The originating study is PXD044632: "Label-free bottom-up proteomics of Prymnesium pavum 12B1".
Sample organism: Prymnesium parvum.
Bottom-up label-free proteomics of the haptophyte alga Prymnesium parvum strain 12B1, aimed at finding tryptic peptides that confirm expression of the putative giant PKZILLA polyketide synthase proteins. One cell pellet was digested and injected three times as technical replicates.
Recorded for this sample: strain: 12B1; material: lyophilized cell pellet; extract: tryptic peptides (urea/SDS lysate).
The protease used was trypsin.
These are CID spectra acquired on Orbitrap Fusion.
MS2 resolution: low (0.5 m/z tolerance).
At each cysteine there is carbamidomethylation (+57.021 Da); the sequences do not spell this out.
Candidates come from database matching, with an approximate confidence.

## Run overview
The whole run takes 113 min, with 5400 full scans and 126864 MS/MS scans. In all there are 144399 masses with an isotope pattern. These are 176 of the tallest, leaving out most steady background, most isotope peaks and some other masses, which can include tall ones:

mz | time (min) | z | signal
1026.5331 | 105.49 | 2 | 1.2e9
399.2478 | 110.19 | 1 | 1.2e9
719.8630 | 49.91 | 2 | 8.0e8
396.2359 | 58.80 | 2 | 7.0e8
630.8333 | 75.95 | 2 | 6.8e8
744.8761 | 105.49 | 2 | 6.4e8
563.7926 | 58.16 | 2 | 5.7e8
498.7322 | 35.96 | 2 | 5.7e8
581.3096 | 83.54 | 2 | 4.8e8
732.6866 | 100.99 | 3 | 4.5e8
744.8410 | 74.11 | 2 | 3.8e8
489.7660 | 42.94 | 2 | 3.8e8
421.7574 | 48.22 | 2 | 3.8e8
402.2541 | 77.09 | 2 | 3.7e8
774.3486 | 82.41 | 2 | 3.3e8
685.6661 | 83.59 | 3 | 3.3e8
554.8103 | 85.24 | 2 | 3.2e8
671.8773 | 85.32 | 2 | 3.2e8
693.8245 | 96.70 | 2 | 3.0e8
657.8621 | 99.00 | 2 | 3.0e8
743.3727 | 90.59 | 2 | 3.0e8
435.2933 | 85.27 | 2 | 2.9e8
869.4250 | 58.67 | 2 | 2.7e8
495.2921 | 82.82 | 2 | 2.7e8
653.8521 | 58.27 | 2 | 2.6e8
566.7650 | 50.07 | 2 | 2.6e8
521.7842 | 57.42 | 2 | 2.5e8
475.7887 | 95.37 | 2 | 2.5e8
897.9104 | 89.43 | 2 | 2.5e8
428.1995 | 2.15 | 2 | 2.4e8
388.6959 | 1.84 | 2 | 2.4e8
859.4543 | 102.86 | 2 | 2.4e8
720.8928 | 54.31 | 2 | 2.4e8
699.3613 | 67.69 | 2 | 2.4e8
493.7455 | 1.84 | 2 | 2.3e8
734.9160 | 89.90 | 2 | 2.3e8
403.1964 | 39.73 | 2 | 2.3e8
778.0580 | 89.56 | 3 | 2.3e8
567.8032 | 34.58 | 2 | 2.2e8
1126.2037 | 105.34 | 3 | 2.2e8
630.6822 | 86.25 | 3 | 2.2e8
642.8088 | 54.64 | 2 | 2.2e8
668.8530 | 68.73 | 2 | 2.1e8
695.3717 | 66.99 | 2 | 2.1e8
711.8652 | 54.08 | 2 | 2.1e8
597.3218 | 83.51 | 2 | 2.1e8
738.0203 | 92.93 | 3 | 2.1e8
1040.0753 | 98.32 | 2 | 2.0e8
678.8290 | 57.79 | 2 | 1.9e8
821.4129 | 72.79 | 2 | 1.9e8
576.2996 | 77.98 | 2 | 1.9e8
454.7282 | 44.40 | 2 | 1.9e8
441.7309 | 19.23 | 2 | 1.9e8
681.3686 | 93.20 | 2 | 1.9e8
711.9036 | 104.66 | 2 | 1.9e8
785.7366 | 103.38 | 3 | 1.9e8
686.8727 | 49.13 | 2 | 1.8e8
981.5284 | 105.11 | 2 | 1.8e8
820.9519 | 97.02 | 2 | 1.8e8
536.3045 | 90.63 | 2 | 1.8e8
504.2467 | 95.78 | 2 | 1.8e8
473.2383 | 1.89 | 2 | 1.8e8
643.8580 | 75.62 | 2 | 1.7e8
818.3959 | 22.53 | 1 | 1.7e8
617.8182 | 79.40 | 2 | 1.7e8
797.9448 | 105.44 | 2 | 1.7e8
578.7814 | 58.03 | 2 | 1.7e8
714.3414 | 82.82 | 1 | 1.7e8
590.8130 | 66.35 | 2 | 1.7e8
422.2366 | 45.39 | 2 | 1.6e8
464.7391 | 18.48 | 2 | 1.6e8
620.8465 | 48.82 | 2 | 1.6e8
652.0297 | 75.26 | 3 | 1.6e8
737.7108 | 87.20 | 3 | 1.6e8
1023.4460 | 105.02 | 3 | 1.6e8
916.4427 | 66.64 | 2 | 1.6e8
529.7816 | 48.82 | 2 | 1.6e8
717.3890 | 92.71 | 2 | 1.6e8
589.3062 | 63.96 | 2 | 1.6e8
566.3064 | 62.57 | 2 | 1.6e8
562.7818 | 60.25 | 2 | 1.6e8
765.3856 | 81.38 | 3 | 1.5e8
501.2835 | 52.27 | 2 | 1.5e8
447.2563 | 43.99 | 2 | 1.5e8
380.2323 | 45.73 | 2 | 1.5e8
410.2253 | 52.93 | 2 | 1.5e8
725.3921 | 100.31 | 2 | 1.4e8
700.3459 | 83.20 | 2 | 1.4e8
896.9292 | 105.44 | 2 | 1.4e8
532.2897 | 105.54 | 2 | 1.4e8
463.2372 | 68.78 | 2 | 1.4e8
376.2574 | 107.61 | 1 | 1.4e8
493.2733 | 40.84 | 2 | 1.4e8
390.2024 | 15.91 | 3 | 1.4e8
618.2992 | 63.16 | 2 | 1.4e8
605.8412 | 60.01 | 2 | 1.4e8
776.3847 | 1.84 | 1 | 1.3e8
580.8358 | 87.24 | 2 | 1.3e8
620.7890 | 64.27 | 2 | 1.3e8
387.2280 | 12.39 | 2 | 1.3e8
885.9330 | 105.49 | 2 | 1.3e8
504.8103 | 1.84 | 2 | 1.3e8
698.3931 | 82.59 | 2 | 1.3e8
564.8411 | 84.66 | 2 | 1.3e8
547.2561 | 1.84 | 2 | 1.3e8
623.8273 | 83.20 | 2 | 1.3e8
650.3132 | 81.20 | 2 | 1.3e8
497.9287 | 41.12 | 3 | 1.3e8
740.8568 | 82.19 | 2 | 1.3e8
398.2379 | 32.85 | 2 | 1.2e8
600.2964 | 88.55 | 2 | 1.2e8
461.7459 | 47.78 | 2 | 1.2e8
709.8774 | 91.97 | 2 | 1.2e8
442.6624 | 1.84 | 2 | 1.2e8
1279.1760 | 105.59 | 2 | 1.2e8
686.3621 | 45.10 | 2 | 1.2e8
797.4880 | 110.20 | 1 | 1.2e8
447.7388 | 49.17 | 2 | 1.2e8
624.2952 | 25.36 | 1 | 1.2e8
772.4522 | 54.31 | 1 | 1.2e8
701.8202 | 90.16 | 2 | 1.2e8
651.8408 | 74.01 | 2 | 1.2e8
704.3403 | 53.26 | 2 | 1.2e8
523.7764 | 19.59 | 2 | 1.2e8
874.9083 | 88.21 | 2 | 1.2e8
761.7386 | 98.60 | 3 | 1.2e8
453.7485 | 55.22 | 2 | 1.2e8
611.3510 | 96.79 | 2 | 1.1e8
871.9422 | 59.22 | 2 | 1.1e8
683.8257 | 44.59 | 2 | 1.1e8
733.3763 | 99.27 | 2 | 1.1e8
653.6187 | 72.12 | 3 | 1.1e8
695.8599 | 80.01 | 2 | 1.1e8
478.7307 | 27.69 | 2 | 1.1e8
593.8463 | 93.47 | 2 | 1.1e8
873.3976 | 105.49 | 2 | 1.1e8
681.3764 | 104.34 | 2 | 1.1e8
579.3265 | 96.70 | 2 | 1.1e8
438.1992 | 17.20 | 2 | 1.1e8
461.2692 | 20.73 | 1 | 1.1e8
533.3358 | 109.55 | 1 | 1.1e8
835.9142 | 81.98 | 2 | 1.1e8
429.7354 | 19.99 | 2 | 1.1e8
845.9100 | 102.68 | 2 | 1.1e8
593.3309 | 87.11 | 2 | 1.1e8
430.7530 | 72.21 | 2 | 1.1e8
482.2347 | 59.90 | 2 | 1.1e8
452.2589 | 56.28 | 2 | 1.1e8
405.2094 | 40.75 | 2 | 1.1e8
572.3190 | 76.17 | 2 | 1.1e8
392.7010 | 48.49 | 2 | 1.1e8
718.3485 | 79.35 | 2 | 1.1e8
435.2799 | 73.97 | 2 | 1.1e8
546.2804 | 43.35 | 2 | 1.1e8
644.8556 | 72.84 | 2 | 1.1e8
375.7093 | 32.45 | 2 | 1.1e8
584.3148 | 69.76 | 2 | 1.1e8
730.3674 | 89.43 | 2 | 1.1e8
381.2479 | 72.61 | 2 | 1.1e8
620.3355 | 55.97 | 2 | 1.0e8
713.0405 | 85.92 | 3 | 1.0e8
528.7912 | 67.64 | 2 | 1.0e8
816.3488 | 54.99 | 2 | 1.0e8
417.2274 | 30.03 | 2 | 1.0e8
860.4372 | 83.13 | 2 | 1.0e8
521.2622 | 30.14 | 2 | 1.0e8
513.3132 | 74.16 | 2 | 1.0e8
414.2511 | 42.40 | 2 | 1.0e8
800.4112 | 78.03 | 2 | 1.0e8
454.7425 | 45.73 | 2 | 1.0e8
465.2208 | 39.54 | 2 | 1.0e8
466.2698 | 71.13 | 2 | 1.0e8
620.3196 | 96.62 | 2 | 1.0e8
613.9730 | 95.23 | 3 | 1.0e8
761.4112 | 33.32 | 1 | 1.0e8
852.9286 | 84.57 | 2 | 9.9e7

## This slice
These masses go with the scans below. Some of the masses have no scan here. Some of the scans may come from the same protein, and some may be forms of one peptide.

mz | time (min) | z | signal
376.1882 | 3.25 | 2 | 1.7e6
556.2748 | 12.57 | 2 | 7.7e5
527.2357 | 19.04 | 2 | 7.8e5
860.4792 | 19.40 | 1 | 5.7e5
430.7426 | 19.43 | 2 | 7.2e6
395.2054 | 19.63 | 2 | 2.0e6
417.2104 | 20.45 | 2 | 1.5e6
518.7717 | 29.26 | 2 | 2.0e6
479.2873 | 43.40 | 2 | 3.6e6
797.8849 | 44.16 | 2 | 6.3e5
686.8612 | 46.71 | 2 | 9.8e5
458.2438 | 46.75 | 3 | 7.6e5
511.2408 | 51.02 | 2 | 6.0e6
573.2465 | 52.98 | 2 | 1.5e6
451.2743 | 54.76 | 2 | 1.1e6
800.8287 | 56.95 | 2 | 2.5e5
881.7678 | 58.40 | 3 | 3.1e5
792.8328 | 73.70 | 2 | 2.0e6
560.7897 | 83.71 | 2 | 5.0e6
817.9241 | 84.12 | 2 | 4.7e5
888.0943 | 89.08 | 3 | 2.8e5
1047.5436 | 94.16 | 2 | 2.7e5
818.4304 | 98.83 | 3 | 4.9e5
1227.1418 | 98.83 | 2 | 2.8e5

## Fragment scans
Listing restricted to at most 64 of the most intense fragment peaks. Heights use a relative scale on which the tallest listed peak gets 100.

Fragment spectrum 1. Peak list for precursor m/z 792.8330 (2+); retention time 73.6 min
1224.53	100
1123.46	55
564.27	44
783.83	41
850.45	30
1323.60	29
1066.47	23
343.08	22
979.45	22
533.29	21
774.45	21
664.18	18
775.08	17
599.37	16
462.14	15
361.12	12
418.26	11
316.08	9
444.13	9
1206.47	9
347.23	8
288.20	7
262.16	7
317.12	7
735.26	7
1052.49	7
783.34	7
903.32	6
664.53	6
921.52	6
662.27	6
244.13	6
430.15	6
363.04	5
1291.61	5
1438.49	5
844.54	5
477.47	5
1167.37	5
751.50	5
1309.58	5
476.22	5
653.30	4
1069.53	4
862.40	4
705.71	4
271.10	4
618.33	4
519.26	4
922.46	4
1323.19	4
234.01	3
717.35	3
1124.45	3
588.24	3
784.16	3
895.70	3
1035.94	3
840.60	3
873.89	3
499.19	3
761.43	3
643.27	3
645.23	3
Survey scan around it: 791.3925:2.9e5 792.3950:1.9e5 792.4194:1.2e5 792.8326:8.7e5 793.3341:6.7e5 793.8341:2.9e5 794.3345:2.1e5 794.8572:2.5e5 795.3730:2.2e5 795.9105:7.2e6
Likeliest peptide: CTVTGSEWMDAAEK
Probability correct: 99%
Interpreted peaks: 234.01 a_2, 244.13 b_2-H2O, 262.16 b_2, 343.08 b_3-H2O, 347.23 y_3, 361.12 b_3, 418.26 y_4, 444.13 b_4-H2O, 462.14 b_4, 519.26 b_5, 533.29 y_5, 588.24 b_6-H2O, 662.27 y_12^2, 664.18 y_6, 717.35 b_7-H2O, 735.26 b_7, 783.83 precursor-H2O^2, 850.45 y_7, 903.32 b_8-H2O, 921.52 b_8, 922.46 b_8 iso1, 979.45 y_8, 1052.49 b_9, 1066.47 y_9, 1123.46 y_10, 1124.45 y_10 iso1, 1167.37 b_10, 1206.47 y_11-H2O, 1224.53 y_11, 1291.61 b_12-H2O, 1309.58 b_12, 1323.60 y_12, 1438.49 b_13

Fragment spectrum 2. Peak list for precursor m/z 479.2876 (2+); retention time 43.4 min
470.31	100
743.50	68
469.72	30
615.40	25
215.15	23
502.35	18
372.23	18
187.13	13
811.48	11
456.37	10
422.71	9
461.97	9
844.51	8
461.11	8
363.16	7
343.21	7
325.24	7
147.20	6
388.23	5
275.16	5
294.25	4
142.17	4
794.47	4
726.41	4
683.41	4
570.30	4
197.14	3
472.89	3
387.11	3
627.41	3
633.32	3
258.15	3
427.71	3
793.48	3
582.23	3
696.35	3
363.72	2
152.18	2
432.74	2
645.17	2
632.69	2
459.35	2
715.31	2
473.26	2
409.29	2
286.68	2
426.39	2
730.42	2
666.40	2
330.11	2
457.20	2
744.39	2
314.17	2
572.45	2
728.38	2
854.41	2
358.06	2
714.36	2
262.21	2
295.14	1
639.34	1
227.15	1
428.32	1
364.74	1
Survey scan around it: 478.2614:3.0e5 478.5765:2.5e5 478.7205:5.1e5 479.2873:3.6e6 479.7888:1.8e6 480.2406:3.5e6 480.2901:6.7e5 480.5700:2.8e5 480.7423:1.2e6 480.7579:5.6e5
Likeliest peptide: LTQLNIQK
Probability correct: 98%
Interpreted peaks: 147.20 y_1, 187.13 a_2, 197.14 b_2-H2O, 215.15 b_2, 258.15 y_2-NH3, 275.16 y_2, 325.24 b_3-H2O, 343.21 b_3, 372.23 y_6^2, 388.23 y_3, 422.71 y_7^2, 456.37 b_4, 457.20 b_4 iso1, 470.31 precursor-H2O^2, 502.35 y_4, 570.30 b_5, 615.40 y_5, 683.41 b_6, 726.41 y_6-NH3, 743.50 y_6, 744.39 y_6 iso1, 793.48 b_7-H2O, 794.47 b_7-NH3, 811.48 b_7, 844.51 y_7

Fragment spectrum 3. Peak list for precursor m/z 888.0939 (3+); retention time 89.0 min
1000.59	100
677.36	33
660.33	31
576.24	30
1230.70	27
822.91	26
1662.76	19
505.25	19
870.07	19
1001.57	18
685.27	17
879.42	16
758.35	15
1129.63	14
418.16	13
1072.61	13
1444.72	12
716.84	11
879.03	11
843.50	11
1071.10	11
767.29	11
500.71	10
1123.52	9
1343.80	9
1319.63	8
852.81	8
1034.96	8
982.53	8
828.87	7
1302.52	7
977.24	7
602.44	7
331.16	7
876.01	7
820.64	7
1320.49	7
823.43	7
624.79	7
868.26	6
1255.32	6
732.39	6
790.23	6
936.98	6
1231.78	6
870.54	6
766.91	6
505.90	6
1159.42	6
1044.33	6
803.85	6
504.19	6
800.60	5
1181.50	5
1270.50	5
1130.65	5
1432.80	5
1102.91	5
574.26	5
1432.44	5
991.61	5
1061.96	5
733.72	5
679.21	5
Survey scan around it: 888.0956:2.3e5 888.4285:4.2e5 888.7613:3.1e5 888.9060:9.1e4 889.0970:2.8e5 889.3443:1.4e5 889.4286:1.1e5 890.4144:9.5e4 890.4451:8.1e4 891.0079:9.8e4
Likeliest peptide: TAETTTNTNDGAAALTEPLLTASNER
Probability correct: 99%
Interpreted peaks: 418.16 y_3, 500.71 y_9^2, 504.19 b_5, 505.25 y_4, 576.24 y_5, 624.79 b_13^2, 660.33 b_14^2, 677.36 y_6, 716.84 b_15^2, 758.35 b_16-H2O^2, 767.29 b_16^2, 822.91 b_17-H2O^2, 936.98 b_19^2, 982.53 y_9-H2O, 1000.59 y_9, 1001.57 y_9 iso1, 1034.96 b_21-H2O^2, 1123.52 b_23^2, 1129.63 y_10, 1230.70 y_11, 1231.78 y_11 iso1, 1319.63 b_14, 1320.49 b_14 iso1, 1343.80 y_12, 1432.80 b_15, 1662.76 b_17

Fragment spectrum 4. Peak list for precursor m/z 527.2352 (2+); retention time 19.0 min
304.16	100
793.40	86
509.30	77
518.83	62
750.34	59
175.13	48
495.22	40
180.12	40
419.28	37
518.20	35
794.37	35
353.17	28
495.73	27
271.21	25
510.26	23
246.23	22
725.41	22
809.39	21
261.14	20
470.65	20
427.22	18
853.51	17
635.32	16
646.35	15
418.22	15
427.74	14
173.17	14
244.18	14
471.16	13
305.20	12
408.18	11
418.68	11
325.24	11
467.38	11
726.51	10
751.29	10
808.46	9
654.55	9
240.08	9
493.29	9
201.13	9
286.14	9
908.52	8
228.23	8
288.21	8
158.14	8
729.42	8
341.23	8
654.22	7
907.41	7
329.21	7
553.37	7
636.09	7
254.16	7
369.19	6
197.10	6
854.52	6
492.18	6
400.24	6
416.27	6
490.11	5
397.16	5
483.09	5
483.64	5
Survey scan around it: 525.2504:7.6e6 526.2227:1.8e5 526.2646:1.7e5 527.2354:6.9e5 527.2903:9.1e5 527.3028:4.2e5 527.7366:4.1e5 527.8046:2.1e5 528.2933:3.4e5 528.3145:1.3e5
Likeliest peptide: LM[+15.9949]M[+15.9949]QVDER
Probability correct: 99%
Interpreted peaks: 158.14 y_1-NH3, 175.13 y_1, 261.14 b_2, 286.14 y_2-H2O, 304.16 y_2, 397.16 y_6^2, 408.18 b_3, 419.28 y_3, 470.65 y_7^2, 635.32 b_5, 646.35 y_5, 750.34 b_6, 751.29 b_6 iso1, 793.40 y_6, 794.37 y_6 iso1

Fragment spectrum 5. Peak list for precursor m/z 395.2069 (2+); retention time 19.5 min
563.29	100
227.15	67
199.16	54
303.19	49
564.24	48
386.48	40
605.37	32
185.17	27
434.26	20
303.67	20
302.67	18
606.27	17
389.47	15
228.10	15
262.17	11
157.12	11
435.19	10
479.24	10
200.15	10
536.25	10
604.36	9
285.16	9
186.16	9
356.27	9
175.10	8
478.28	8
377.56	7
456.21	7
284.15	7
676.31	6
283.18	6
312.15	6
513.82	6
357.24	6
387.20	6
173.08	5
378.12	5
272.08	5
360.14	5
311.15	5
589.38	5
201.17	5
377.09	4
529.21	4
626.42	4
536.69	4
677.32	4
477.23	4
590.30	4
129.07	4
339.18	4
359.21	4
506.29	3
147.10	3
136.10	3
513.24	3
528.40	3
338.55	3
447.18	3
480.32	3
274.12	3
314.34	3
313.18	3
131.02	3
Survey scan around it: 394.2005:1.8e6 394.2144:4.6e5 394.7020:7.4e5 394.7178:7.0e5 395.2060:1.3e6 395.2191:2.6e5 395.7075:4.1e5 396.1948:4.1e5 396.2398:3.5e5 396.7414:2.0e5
Likeliest peptide: LLEGDSR
Probability correct: 90%
Interpreted peaks: 157.12 y_1-H2O, 175.10 y_1, 199.16 a_2, 227.15 b_2, 262.17 y_2, 356.27 b_3, 359.21 y_3-H2O, 360.14 y_3-NH3, 386.48 precursor-H2O^2, 434.26 y_4, 528.40 b_5, 563.29 y_5, 564.24 y_5 iso1, 676.31 y_6

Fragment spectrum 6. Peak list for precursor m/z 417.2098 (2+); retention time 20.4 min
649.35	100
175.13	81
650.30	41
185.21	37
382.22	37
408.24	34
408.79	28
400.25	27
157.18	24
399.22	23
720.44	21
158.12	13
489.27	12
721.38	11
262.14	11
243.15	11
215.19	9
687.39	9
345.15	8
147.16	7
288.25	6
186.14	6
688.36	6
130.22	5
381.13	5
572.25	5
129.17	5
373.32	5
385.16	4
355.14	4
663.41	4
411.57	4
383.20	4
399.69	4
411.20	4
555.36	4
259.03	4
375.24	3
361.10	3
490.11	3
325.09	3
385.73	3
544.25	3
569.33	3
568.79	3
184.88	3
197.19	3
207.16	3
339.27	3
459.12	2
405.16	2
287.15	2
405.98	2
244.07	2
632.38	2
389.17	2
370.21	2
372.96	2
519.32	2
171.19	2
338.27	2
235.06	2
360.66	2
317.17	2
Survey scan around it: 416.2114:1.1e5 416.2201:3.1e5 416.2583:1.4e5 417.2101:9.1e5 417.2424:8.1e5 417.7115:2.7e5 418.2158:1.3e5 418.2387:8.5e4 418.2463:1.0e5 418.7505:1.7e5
Likeliest peptide: LACNIDK
Probability correct: 99%
Interpreted peaks: 129.17 y_1-H2O, 147.16 y_1, 157.18 a_2, 185.21 b_2, 262.14 y_2, 317.17 a_3, 345.15 b_3, 375.24 y_3, 408.24 precursor-H2O^2, 489.27 y_4, 490.11 y_4 iso1, 555.36 b_5-NH3, 572.25 b_5, 649.35 y_5, 650.30 y_5 iso1, 687.39 b_6, 720.44 y_6, 721.38 y_6 iso1

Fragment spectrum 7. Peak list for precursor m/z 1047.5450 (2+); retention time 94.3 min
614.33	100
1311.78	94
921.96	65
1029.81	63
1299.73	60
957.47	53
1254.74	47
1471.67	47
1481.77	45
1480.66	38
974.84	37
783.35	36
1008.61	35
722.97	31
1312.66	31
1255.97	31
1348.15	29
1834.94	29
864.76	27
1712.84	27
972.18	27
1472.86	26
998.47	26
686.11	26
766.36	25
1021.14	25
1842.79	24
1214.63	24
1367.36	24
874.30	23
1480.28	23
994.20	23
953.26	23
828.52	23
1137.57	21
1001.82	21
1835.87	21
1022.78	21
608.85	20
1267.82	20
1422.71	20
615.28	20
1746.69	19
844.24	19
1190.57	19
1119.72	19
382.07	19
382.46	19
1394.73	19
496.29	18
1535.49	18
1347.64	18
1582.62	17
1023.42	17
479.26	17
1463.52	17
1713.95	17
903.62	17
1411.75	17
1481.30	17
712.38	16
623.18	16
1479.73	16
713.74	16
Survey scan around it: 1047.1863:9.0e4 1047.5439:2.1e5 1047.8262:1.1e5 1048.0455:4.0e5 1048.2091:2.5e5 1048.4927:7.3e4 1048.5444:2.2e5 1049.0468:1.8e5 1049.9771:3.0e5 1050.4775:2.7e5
Likeliest peptide: NPAVLQCGPSLETLGPAEIK
Probability correct: 90%
Interpreted peaks: 382.07 b_4, 614.33 y_6, 615.28 y_6 iso1, 623.18 b_6, 766.36 b_7-NH3, 783.35 b_7, 828.52 y_8, 957.47 y_9, 1137.57 b_11, 1254.74 y_12, 1311.78 y_13, 1312.66 y_13 iso1, 1471.67 y_14, 1472.86 y_14 iso1, 1480.66 b_14, 1712.84 y_16, 1713.95 y_16 iso1, 1834.94 b_18, 1835.87 b_18 iso1

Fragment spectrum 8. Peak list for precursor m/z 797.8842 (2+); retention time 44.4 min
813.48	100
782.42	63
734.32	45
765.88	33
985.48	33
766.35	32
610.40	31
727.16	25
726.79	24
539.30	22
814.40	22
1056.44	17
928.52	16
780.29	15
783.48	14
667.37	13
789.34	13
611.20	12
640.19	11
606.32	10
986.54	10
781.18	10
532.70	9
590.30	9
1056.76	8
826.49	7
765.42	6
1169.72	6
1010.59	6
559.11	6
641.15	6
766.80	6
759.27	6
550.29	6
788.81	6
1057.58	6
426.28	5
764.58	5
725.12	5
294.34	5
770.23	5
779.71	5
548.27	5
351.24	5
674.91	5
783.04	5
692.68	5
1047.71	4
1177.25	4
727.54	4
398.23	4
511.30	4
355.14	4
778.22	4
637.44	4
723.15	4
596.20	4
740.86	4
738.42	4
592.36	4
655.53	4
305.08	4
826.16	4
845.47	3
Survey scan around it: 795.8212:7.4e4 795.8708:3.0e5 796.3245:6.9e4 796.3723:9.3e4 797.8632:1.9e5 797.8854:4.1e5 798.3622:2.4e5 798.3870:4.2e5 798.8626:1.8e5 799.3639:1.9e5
Likeliest peptide: AAPDALAGDPPAENSAK
Probability correct: 99%
Interpreted peaks: 355.14 b_4, 398.23 a_5, 426.28 b_5, 511.30 a_6, 539.30 b_6, 548.27 y_5, 592.36 b_7-H2O, 610.40 b_7, 611.20 b_7 iso1, 667.37 b_8, 727.16 y_15^2, 782.42 b_9, 813.48 y_8, 814.40 y_8 iso1, 928.52 y_9, 985.48 y_10, 986.54 y_10 iso1, 1047.71 b_12, 1056.44 y_11, 1169.72 y_12

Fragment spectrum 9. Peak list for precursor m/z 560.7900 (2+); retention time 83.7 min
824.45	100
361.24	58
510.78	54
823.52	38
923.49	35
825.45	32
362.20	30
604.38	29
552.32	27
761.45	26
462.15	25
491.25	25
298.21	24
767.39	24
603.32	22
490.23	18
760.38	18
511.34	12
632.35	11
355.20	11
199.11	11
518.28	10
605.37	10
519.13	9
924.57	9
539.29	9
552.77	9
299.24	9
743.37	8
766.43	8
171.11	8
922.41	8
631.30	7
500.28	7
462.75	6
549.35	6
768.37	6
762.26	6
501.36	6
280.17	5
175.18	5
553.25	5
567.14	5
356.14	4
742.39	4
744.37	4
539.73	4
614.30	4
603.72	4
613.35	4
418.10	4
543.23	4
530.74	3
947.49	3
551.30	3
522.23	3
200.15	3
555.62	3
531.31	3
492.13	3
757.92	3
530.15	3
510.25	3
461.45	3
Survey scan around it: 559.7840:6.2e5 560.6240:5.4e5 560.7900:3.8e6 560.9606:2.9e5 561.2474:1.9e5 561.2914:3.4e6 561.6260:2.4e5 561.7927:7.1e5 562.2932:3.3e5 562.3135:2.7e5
Likeliest peptide: TPVGYLEWR
Probability correct: 99%
Interpreted peaks: 171.11 a_2, 175.18 y_1, 199.11 b_2, 280.17 b_3-H2O, 298.21 b_3, 355.20 b_4, 361.24 y_2, 490.23 y_3, 500.28 b_5-H2O, 510.25 y_8^2, 518.28 b_5, 603.32 y_4, 613.35 b_6-H2O, 631.30 b_6, 742.39 b_7-H2O, 760.38 b_7, 766.43 y_5, 823.52 y_6, 922.41 y_7

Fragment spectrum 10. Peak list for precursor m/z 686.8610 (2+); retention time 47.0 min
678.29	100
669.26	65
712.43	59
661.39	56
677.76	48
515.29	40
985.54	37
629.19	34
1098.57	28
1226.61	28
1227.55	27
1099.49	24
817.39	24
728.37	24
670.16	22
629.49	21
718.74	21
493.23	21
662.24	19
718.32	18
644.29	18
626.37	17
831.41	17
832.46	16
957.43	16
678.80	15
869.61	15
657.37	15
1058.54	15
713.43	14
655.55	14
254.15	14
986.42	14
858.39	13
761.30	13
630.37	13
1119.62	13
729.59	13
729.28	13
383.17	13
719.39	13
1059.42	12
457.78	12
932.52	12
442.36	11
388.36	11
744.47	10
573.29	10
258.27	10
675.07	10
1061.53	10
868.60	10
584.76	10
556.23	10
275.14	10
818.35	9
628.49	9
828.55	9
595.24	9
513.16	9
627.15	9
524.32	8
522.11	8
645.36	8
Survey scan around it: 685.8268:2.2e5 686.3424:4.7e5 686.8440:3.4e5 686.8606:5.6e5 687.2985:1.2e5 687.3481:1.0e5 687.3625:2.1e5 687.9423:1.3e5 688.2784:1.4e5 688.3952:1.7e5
Likeliest peptide: RPEYDVGPALQK
Probability correct: 98%
Interpreted peaks: 254.15 b_2, 275.14 y_2, 383.17 b_3, 388.36 y_3, 556.23 y_5, 644.29 b_5-NH3, 645.36 b_5-NH3 iso1, 661.39 b_5, 662.24 b_5 iso1, 678.29 precursor-H2O^2, 712.43 y_7, 713.43 y_7 iso1, 817.39 b_7, 818.35 b_7 iso1, 985.54 b_9, 986.42 b_9 iso1, 1098.57 b_10, 1099.49 b_10 iso1, 1119.62 y_10, 1226.61 b_11

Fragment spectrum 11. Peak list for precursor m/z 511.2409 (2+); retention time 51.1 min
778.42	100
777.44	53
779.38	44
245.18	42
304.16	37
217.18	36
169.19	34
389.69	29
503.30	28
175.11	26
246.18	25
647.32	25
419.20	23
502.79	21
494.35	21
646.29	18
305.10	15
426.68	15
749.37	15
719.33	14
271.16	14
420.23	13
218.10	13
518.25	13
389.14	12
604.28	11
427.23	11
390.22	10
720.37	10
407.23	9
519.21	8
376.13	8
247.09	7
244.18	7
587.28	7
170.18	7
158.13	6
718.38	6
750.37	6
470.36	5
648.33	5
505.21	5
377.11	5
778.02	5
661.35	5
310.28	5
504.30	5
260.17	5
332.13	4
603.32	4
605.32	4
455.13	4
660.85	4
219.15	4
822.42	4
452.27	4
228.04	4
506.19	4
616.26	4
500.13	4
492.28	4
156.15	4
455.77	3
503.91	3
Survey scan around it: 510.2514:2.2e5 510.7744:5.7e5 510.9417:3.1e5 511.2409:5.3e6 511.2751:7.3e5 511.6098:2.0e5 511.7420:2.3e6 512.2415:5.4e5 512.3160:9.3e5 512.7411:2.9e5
Compared with scan 4, the neutral mass is about 31.99 Da lighter. Recurring here: scan 4's y_1, y_2, y_3 and y_5. Shifted by that mass: that scan's b_3 to 376.13, b_5 to 603.32, b_6 to 718.38.
Likeliest peptide: LMMQVDER
Probability correct: 99%
Interpreted peaks: 158.13 y_1-NH3, 175.11 y_1, 217.18 a_2, 245.18 b_2, 304.16 y_2, 376.13 b_3, 389.14 y_6^2, 419.20 y_3, 518.25 y_4, 603.32 b_5, 646.29 y_5, 718.38 b_6, 777.44 y_6

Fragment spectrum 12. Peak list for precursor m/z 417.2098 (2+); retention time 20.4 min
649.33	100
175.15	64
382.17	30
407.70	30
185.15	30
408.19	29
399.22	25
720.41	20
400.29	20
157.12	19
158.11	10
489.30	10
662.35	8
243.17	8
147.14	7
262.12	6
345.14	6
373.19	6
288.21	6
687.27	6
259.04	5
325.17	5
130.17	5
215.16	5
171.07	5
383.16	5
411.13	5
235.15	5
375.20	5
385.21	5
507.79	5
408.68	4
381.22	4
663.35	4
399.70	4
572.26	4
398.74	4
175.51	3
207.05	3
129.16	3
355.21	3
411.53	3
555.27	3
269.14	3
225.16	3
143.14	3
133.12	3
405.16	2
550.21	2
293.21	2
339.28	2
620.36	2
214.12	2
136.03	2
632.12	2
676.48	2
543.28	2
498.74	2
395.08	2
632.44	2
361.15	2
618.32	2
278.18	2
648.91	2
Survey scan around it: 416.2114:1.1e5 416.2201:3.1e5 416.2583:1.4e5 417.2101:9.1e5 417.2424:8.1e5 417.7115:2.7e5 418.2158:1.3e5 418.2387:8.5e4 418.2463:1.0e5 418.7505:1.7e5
Same precursor as scan 6 and at about the same time. Recurring here: that scan's b_5, b_6, y_1, y_2, y_3, y_4, y_5 and y_6.
Likeliest peptide: LACNIDK
Probability correct: 99%
Interpreted peaks: 129.16 y_1-H2O, 147.14 y_1, 157.12 a_2, 185.15 b_2, 262.12 y_2, 345.14 b_3, 375.20 y_3, 408.19 precursor-H2O^2, 489.30 y_4, 555.27 b_5-NH3, 572.26 b_5, 649.33 y_5, 687.27 b_6, 720.41 y_6

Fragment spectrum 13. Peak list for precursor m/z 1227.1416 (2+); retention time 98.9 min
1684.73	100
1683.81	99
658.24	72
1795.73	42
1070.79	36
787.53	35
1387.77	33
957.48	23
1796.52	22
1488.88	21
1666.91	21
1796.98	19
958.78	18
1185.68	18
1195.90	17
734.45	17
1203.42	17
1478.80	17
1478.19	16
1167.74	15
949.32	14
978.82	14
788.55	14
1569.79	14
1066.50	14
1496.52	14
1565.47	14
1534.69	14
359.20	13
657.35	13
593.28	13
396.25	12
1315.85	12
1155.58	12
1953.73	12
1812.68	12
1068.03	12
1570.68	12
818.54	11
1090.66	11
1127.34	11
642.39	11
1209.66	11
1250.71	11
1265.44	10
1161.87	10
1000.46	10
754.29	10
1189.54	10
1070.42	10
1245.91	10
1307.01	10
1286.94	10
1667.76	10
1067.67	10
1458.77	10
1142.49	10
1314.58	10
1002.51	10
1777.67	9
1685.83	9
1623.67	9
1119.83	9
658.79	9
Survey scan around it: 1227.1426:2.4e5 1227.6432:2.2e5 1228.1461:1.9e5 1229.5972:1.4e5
Likeliest peptide: LLISSGAQPQATTDLGLEPSDLAR
Probability correct: 90%
Interpreted peaks: 359.20 y_3, 642.39 b_7, 658.24 y_6, 787.53 y_7, 788.55 y_7 iso1, 957.48 y_9, 1066.50 b_11, 1067.67 b_11 iso1, 1070.79 y_10, 1167.74 b_12, 1185.68 y_11, 1250.71 b_13-H2O, 1387.77 y_13, 1458.77 y_14, 1478.80 b_15-H2O, 1569.79 y_15-NH3, 1570.68 y_15-NH3 iso1, 1666.91 b_17, 1667.76 b_17 iso1, 1683.81 y_16, 1684.73 y_16 iso1, 1795.73 b_18

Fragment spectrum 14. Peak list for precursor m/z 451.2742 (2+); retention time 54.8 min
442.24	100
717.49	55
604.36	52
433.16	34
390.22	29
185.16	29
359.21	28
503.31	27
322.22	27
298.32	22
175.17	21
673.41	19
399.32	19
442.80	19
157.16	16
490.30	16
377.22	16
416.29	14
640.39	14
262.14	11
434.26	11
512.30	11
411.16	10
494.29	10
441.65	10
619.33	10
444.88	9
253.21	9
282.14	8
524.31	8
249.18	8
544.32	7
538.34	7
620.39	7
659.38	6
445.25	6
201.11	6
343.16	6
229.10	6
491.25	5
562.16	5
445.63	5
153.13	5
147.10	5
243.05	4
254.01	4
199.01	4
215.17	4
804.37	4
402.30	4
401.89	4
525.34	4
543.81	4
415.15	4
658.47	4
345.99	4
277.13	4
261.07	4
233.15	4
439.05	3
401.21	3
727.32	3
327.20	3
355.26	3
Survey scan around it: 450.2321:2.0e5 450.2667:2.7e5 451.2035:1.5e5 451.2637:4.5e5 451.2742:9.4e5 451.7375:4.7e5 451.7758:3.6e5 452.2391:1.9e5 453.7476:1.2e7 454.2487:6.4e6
Likeliest peptide: ALLTIQSR
Probability correct: 99%
Interpreted peaks: 157.16 a_2 or y_1-H2O, 175.17 y_1, 185.16 b_2, 262.14 y_2, 298.32 b_3, 359.21 y_6^2, 390.22 y_3, 399.32 b_4, 442.24 precursor-H2O^2, 494.29 b_5-H2O, 503.31 y_4, 512.30 b_5, 604.36 y_5, 640.39 b_6, 717.49 y_6

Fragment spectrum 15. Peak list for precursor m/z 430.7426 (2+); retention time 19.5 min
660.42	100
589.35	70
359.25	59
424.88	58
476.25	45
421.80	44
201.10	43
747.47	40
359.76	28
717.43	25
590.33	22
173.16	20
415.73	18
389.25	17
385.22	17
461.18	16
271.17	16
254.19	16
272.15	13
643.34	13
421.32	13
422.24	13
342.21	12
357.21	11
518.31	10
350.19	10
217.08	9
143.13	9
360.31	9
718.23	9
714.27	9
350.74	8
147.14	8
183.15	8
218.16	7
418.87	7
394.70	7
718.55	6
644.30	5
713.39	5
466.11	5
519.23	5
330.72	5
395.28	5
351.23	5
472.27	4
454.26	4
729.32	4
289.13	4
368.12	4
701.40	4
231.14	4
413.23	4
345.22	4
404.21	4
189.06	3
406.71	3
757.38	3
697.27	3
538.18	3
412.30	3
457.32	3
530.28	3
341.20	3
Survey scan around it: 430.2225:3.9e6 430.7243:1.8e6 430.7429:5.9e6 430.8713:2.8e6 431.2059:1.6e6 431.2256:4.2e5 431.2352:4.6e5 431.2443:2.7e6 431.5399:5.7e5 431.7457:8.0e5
Likeliest peptide: ISALSGGQK
Probability correct: 99%
Interpreted peaks: 147.14 y_1, 173.16 a_2, 183.15 b_2-H2O, 201.10 b_2, 254.19 b_3-H2O, 272.15 b_3, 330.72 y_7^2, 385.22 b_4, 389.25 y_4, 421.80 precursor-H2O^2, 454.26 b_5-H2O, 472.27 b_5, 476.25 y_5, 589.35 y_6, 590.33 y_6 iso1, 643.34 y_7-NH3, 644.30 y_7-NH3 iso1, 660.42 y_7, 697.27 b_8-NH3, 714.27 b_8, 729.32 y_8-H2O, 747.47 y_8

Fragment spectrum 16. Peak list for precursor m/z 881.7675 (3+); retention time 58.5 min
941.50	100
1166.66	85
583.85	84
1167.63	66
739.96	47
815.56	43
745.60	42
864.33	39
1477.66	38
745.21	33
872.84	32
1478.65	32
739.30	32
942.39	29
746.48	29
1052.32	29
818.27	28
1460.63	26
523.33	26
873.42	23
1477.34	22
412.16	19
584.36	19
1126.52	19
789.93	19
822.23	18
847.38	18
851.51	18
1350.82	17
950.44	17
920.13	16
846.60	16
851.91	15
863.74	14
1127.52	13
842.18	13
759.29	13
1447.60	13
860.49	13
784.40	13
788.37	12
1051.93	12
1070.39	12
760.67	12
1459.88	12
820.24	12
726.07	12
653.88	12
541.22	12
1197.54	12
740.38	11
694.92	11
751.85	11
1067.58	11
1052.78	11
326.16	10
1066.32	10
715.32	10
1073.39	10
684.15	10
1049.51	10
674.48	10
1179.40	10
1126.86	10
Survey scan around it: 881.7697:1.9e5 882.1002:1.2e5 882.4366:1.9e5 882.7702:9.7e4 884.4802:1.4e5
Likeliest peptide: EAPKDPPAPYPADGAPQPVPSAASNAK
Probability correct: 90%
Interpreted peaks: 541.22 b_5, 583.85 y_12^2, 694.92 b_14-H2O^2, 739.30 b_15^2, 745.60 y_8, 788.37 b_8-H2O or b_16^2, 851.91 b_17^2, 941.50 y_10, 942.39 y_10 iso1, 950.44 b_19^2, 1049.51 b_10-NH3, 1052.32 y_22^2, 1066.32 b_10, 1166.66 y_12, 1167.63 y_12 iso1, 1477.66 b_15, 1478.65 b_15 iso1

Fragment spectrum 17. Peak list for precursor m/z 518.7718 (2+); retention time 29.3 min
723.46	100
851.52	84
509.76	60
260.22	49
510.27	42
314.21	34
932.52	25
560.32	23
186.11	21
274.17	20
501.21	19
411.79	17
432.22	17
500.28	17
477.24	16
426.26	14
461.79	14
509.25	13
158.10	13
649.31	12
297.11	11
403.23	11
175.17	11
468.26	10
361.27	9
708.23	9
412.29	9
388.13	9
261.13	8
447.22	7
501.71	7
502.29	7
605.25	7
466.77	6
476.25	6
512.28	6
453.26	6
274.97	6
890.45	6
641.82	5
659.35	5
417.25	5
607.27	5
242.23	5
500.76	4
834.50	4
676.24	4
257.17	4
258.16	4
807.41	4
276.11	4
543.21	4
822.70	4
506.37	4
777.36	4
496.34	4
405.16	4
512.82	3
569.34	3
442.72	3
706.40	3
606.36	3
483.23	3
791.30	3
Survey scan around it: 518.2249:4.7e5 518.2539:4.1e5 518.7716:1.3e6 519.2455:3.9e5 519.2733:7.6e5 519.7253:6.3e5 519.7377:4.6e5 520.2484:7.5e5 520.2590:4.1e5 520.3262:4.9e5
Likeliest peptide: NAQYQATLK
Probability correct: 99%
Interpreted peaks: 158.10 a_2, 186.11 b_2, 242.23 y_2-H2O, 260.22 y_2, 297.11 b_3-NH3, 314.21 b_3, 361.27 y_3, 426.26 y_7^2, 432.22 y_4, 461.79 y_8^2, 477.24 b_4, 509.76 precursor-H2O^2, 560.32 y_5, 605.25 b_5, 606.36 b_5 iso1, 659.35 b_6-NH3, 676.24 b_6, 706.40 y_6-NH3, 723.46 y_6, 777.36 b_7, 834.50 y_7-NH3, 851.52 y_7, 890.45 b_8

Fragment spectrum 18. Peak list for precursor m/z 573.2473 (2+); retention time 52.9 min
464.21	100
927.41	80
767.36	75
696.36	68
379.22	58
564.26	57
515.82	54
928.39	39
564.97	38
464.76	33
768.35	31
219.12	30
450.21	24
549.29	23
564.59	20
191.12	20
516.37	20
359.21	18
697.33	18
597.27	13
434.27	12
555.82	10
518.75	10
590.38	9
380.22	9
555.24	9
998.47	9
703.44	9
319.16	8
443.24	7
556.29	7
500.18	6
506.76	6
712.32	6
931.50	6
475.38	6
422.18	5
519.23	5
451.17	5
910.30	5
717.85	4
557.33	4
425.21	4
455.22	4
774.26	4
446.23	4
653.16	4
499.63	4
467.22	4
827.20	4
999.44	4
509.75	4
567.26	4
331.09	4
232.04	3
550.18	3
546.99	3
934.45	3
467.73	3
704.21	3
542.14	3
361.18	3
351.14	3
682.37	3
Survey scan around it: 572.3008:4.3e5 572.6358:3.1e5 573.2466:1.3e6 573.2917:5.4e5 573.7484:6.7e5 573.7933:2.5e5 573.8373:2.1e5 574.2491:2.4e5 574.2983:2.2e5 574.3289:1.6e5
Likeliest peptide: FACAFDDTAK
Probability correct: 99%
Interpreted peaks: 191.12 a_2, 219.12 b_2, 319.16 y_3, 351.14 a_3, 361.18 b_3-H2O, 379.22 b_3, 380.22 b_3 iso1, 422.18 a_4, 434.27 y_4, 450.21 b_4, 451.17 b_4 iso1, 464.21 y_8^2, 549.29 y_5, 550.18 y_5 iso1, 564.26 precursor-H2O^2, 597.27 b_5, 696.36 y_6, 697.33 y_6 iso1, 712.32 b_6, 767.36 y_7, 768.35 y_7 iso1, 827.20 b_7, 927.41 y_8, 998.47 y_9, 999.44 b_9

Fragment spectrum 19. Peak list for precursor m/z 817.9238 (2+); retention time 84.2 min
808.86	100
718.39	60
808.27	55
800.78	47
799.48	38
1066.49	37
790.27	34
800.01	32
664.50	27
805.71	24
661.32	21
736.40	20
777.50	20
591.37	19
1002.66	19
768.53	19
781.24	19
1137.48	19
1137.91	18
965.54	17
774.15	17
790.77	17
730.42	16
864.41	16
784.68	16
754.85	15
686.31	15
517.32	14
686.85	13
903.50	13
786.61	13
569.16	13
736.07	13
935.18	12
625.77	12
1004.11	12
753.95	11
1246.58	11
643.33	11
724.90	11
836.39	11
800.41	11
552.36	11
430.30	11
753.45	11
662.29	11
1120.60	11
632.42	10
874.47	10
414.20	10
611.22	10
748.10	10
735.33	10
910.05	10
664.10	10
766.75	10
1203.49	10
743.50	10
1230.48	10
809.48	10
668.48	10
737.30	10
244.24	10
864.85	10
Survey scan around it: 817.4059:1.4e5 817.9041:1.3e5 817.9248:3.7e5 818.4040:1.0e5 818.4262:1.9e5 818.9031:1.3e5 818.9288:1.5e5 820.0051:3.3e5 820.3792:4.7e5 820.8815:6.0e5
Likeliest peptide: AGAPNSATTSIFSGVVR
Probability correct: 99%
Interpreted peaks: 430.30 y_4, 517.32 y_5, 552.36 b_7-NH3, 569.16 b_7, 664.50 y_6, 718.39 y_14^2, 753.45 b_9-H2O, 753.95 y_15^2, 777.50 y_7, 808.86 precursor-H2O^2, 864.41 y_8, 965.54 y_9, 1066.49 y_10, 1120.60 y_11-NH3, 1137.48 y_11

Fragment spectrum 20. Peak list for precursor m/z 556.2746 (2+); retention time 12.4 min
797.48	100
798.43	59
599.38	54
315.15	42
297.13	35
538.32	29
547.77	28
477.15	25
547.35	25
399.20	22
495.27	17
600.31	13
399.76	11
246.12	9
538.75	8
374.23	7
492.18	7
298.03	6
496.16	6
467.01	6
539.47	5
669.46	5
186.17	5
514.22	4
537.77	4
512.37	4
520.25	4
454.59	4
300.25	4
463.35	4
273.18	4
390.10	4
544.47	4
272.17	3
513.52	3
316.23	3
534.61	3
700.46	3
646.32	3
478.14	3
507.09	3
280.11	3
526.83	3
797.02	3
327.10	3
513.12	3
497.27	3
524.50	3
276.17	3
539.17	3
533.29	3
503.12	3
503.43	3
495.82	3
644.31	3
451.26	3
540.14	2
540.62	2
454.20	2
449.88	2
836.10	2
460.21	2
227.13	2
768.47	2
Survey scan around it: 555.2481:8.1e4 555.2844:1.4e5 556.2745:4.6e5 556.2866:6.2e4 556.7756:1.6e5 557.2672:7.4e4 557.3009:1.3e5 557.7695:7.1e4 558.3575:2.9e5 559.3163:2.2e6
Likeliest peptide: EGQPTPQQAR
Probability correct: 99%
Interpreted peaks: 246.12 y_2, 297.13 b_3-H2O, 315.15 b_3, 374.23 y_3, 399.20 y_7^2, 495.27 b_5-H2O, 547.35 precursor-H2O^2, 599.38 y_5, 600.31 y_5 iso1, 700.46 y_6, 797.48 y_7, 798.43 y_7 iso1

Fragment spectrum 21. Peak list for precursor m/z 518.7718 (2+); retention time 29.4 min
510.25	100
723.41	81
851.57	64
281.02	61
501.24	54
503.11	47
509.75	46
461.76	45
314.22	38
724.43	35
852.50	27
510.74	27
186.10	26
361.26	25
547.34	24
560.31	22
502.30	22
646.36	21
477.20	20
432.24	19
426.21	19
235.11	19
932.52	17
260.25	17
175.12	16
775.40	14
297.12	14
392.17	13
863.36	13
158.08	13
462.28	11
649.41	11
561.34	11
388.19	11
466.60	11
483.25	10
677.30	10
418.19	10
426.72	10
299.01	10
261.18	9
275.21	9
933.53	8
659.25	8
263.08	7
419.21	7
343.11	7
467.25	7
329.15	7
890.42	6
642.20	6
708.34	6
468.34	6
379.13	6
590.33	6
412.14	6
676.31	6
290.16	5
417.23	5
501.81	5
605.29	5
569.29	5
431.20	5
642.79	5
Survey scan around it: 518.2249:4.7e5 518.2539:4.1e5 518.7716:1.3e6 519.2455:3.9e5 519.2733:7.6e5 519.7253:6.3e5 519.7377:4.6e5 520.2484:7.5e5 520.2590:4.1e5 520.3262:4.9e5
Same precursor as scan 17 and at about the same time. Shared peaks include scan 17's y_2, y_3, y_4, y_5, y_6, y_7, y_7^2 and y_8^2.
Likeliest peptide: NAQYQATLK
Probability correct: 99%
Interpreted peaks: 158.08 a_2, 186.10 b_2, 260.25 y_2, 281.02 y_5^2, 297.12 b_3-NH3, 314.22 b_3, 361.26 y_3, 417.23 y_7-H2O^2, 426.21 y_7^2, 432.24 y_4, 461.76 y_8^2, 477.20 b_4, 510.25 precursor-H2O^2, 560.31 y_5, 561.34 y_5 iso1, 605.29 b_5, 659.25 b_6-NH3, 676.31 b_6, 723.41 y_6, 724.43 y_6 iso1, 851.57 y_7, 852.50 y_7 iso1, 890.42 b_8

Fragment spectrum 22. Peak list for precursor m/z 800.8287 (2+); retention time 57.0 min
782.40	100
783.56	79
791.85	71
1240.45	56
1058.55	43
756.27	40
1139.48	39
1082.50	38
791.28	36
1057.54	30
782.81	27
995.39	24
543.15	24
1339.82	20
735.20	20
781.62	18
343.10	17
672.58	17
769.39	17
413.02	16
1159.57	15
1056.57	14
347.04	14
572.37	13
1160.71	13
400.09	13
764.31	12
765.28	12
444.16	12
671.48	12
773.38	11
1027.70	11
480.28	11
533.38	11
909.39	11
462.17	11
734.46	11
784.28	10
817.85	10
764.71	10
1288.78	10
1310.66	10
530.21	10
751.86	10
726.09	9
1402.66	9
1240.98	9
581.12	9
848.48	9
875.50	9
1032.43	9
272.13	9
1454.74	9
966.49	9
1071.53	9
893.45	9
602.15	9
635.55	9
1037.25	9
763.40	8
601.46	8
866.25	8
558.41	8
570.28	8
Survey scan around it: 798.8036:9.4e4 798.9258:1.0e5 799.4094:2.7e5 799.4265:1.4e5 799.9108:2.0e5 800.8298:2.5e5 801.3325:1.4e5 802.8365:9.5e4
Relative to scan 1, this peptide measures about 15.99 Da heavier. Recurring here: scan 1's b_4, b_7, y_3 and y_5. Moved by the same mass: that scan's y_7 to 866.25, y_8 to 995.39, y_9 to 1082.50, y_10 to 1139.48, y_11 to 1240.45.
Likeliest peptide: CTVTGSEWM[+15.9949]DAAEK
Probability correct: 99%
Interpreted peaks: 343.10 b_3-H2O, 347.04 y_3, 444.16 b_4-H2O, 462.17 b_4, 533.38 y_5, 570.28 y_10^2, 735.20 b_7, 791.85 precursor-H2O^2, 866.25 y_7, 995.39 y_8, 1082.50 y_9, 1139.48 y_10, 1240.45 y_11

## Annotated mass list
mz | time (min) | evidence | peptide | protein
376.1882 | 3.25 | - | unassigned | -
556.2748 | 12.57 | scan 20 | EGQPTPQQAR | Uncharacterized protein (A0AB34J4Z0)
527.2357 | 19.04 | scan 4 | LM[+15.9949]M[+15.9949]QVDER | ABC transporter domain-containing protein (A0AB34J6F6)
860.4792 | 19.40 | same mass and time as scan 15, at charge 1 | ISALSGGQK | ABC transporter domain-containing protein (A0AB34J6F6)
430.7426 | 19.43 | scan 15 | ISALSGGQK | ABC transporter domain-containing protein (A0AB34J6F6)
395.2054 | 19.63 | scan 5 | LLEGDSR | PCI domain-containing protein (A0AB34K7W8)
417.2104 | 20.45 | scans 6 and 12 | LACNIDK | PCI domain-containing protein (A0AB34K7W8)
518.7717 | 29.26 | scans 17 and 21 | NAQYQATLK | PCI domain-containing protein (A0AB34K7W8)
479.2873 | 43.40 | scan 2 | LTQLNIQK | ABC transporter domain-containing protein (A0AB34J6F6)
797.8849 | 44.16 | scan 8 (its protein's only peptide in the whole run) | AAPDALAGDPPAENSAK | Calmodulin (A0AB34J2K8) (rests on one peptide)
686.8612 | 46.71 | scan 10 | RPEYDVGPALQK | ABC transporter domain-containing protein (A0AB34J6F6)
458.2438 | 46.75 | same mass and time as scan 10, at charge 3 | RPEYDVGPALQK | ABC transporter domain-containing protein (A0AB34J6F6)
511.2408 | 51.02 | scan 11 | LMMQVDER | ABC transporter domain-containing protein (A0AB34J6F6)
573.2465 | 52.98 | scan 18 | FACAFDDTAK | PCI domain-containing protein (A0AB34K7W8)
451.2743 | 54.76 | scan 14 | ALLTIQSR | Uncharacterized protein (A0AB34J4Z0)
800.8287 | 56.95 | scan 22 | CTVTGSEWM[+15.9949]DAAEK | ABC transporter domain-containing protein (A0AB34J6F6)
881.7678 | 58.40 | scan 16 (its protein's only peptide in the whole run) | EAPKDPPAPYPADGAPQPVPSAASNAK | CS domain-containing protein (A0AB34JMM3) (rests on one peptide)
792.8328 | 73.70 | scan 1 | CTVTGSEWMDAAEK | ABC transporter domain-containing protein (A0AB34J6F6)
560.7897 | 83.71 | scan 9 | TPVGYLEWR | ABC transporter domain-containing protein (A0AB34J6F6)
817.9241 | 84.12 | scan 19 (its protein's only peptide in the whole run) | AGAPNSATTSIFSGVVR | NAD-dependent epimerase/dehydratase domain-containing protein (A0AB34JFV9) (rests on one peptide)
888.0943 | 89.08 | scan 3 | TAETTTNTNDGAAALTEPLLTASNER | Uncharacterized protein (A0AB34J4Z0)
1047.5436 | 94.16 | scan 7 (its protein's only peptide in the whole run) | NPAVLQCGPSLETLGPAEIK | Uncharacterized protein (A0AB34IDZ8) (rests on one peptide)
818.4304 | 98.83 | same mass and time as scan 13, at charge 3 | LLISSGAQPQATTDLGLEPSDLAR | Uncharacterized protein (A0AB34J4Z0)
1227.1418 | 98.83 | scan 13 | LLISSGAQPQATTDLGLEPSDLAR | Uncharacterized protein (A0AB34J4Z0)

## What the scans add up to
- Scans 1, 2, 4, 9, 10, 11, 15 and 22: 6 peptides of ABC transporter domain-containing protein (AB1Y20_005507, A0AB34J6F6). These scans cover residues 734-742, 824-843, 856-863, 880-888 and 957-970 of its 1045 residues.
- Scans 3, 13, 14 and 20: 4 peptides of Uncharacterized protein (AB1Y20_005003, A0AB34J4Z0). These scans cover residues 333-356, 439-456 and 832-857 of its 931 residues.
- Scans 5, 6, 12, 17, 18 and 21: 4 peptides of PCI domain-containing protein (AB1Y20_000231, A0AB34K7W8). These scans cover residues 10-16, 28-37, 342-348 and 362-370 of its 388 residues.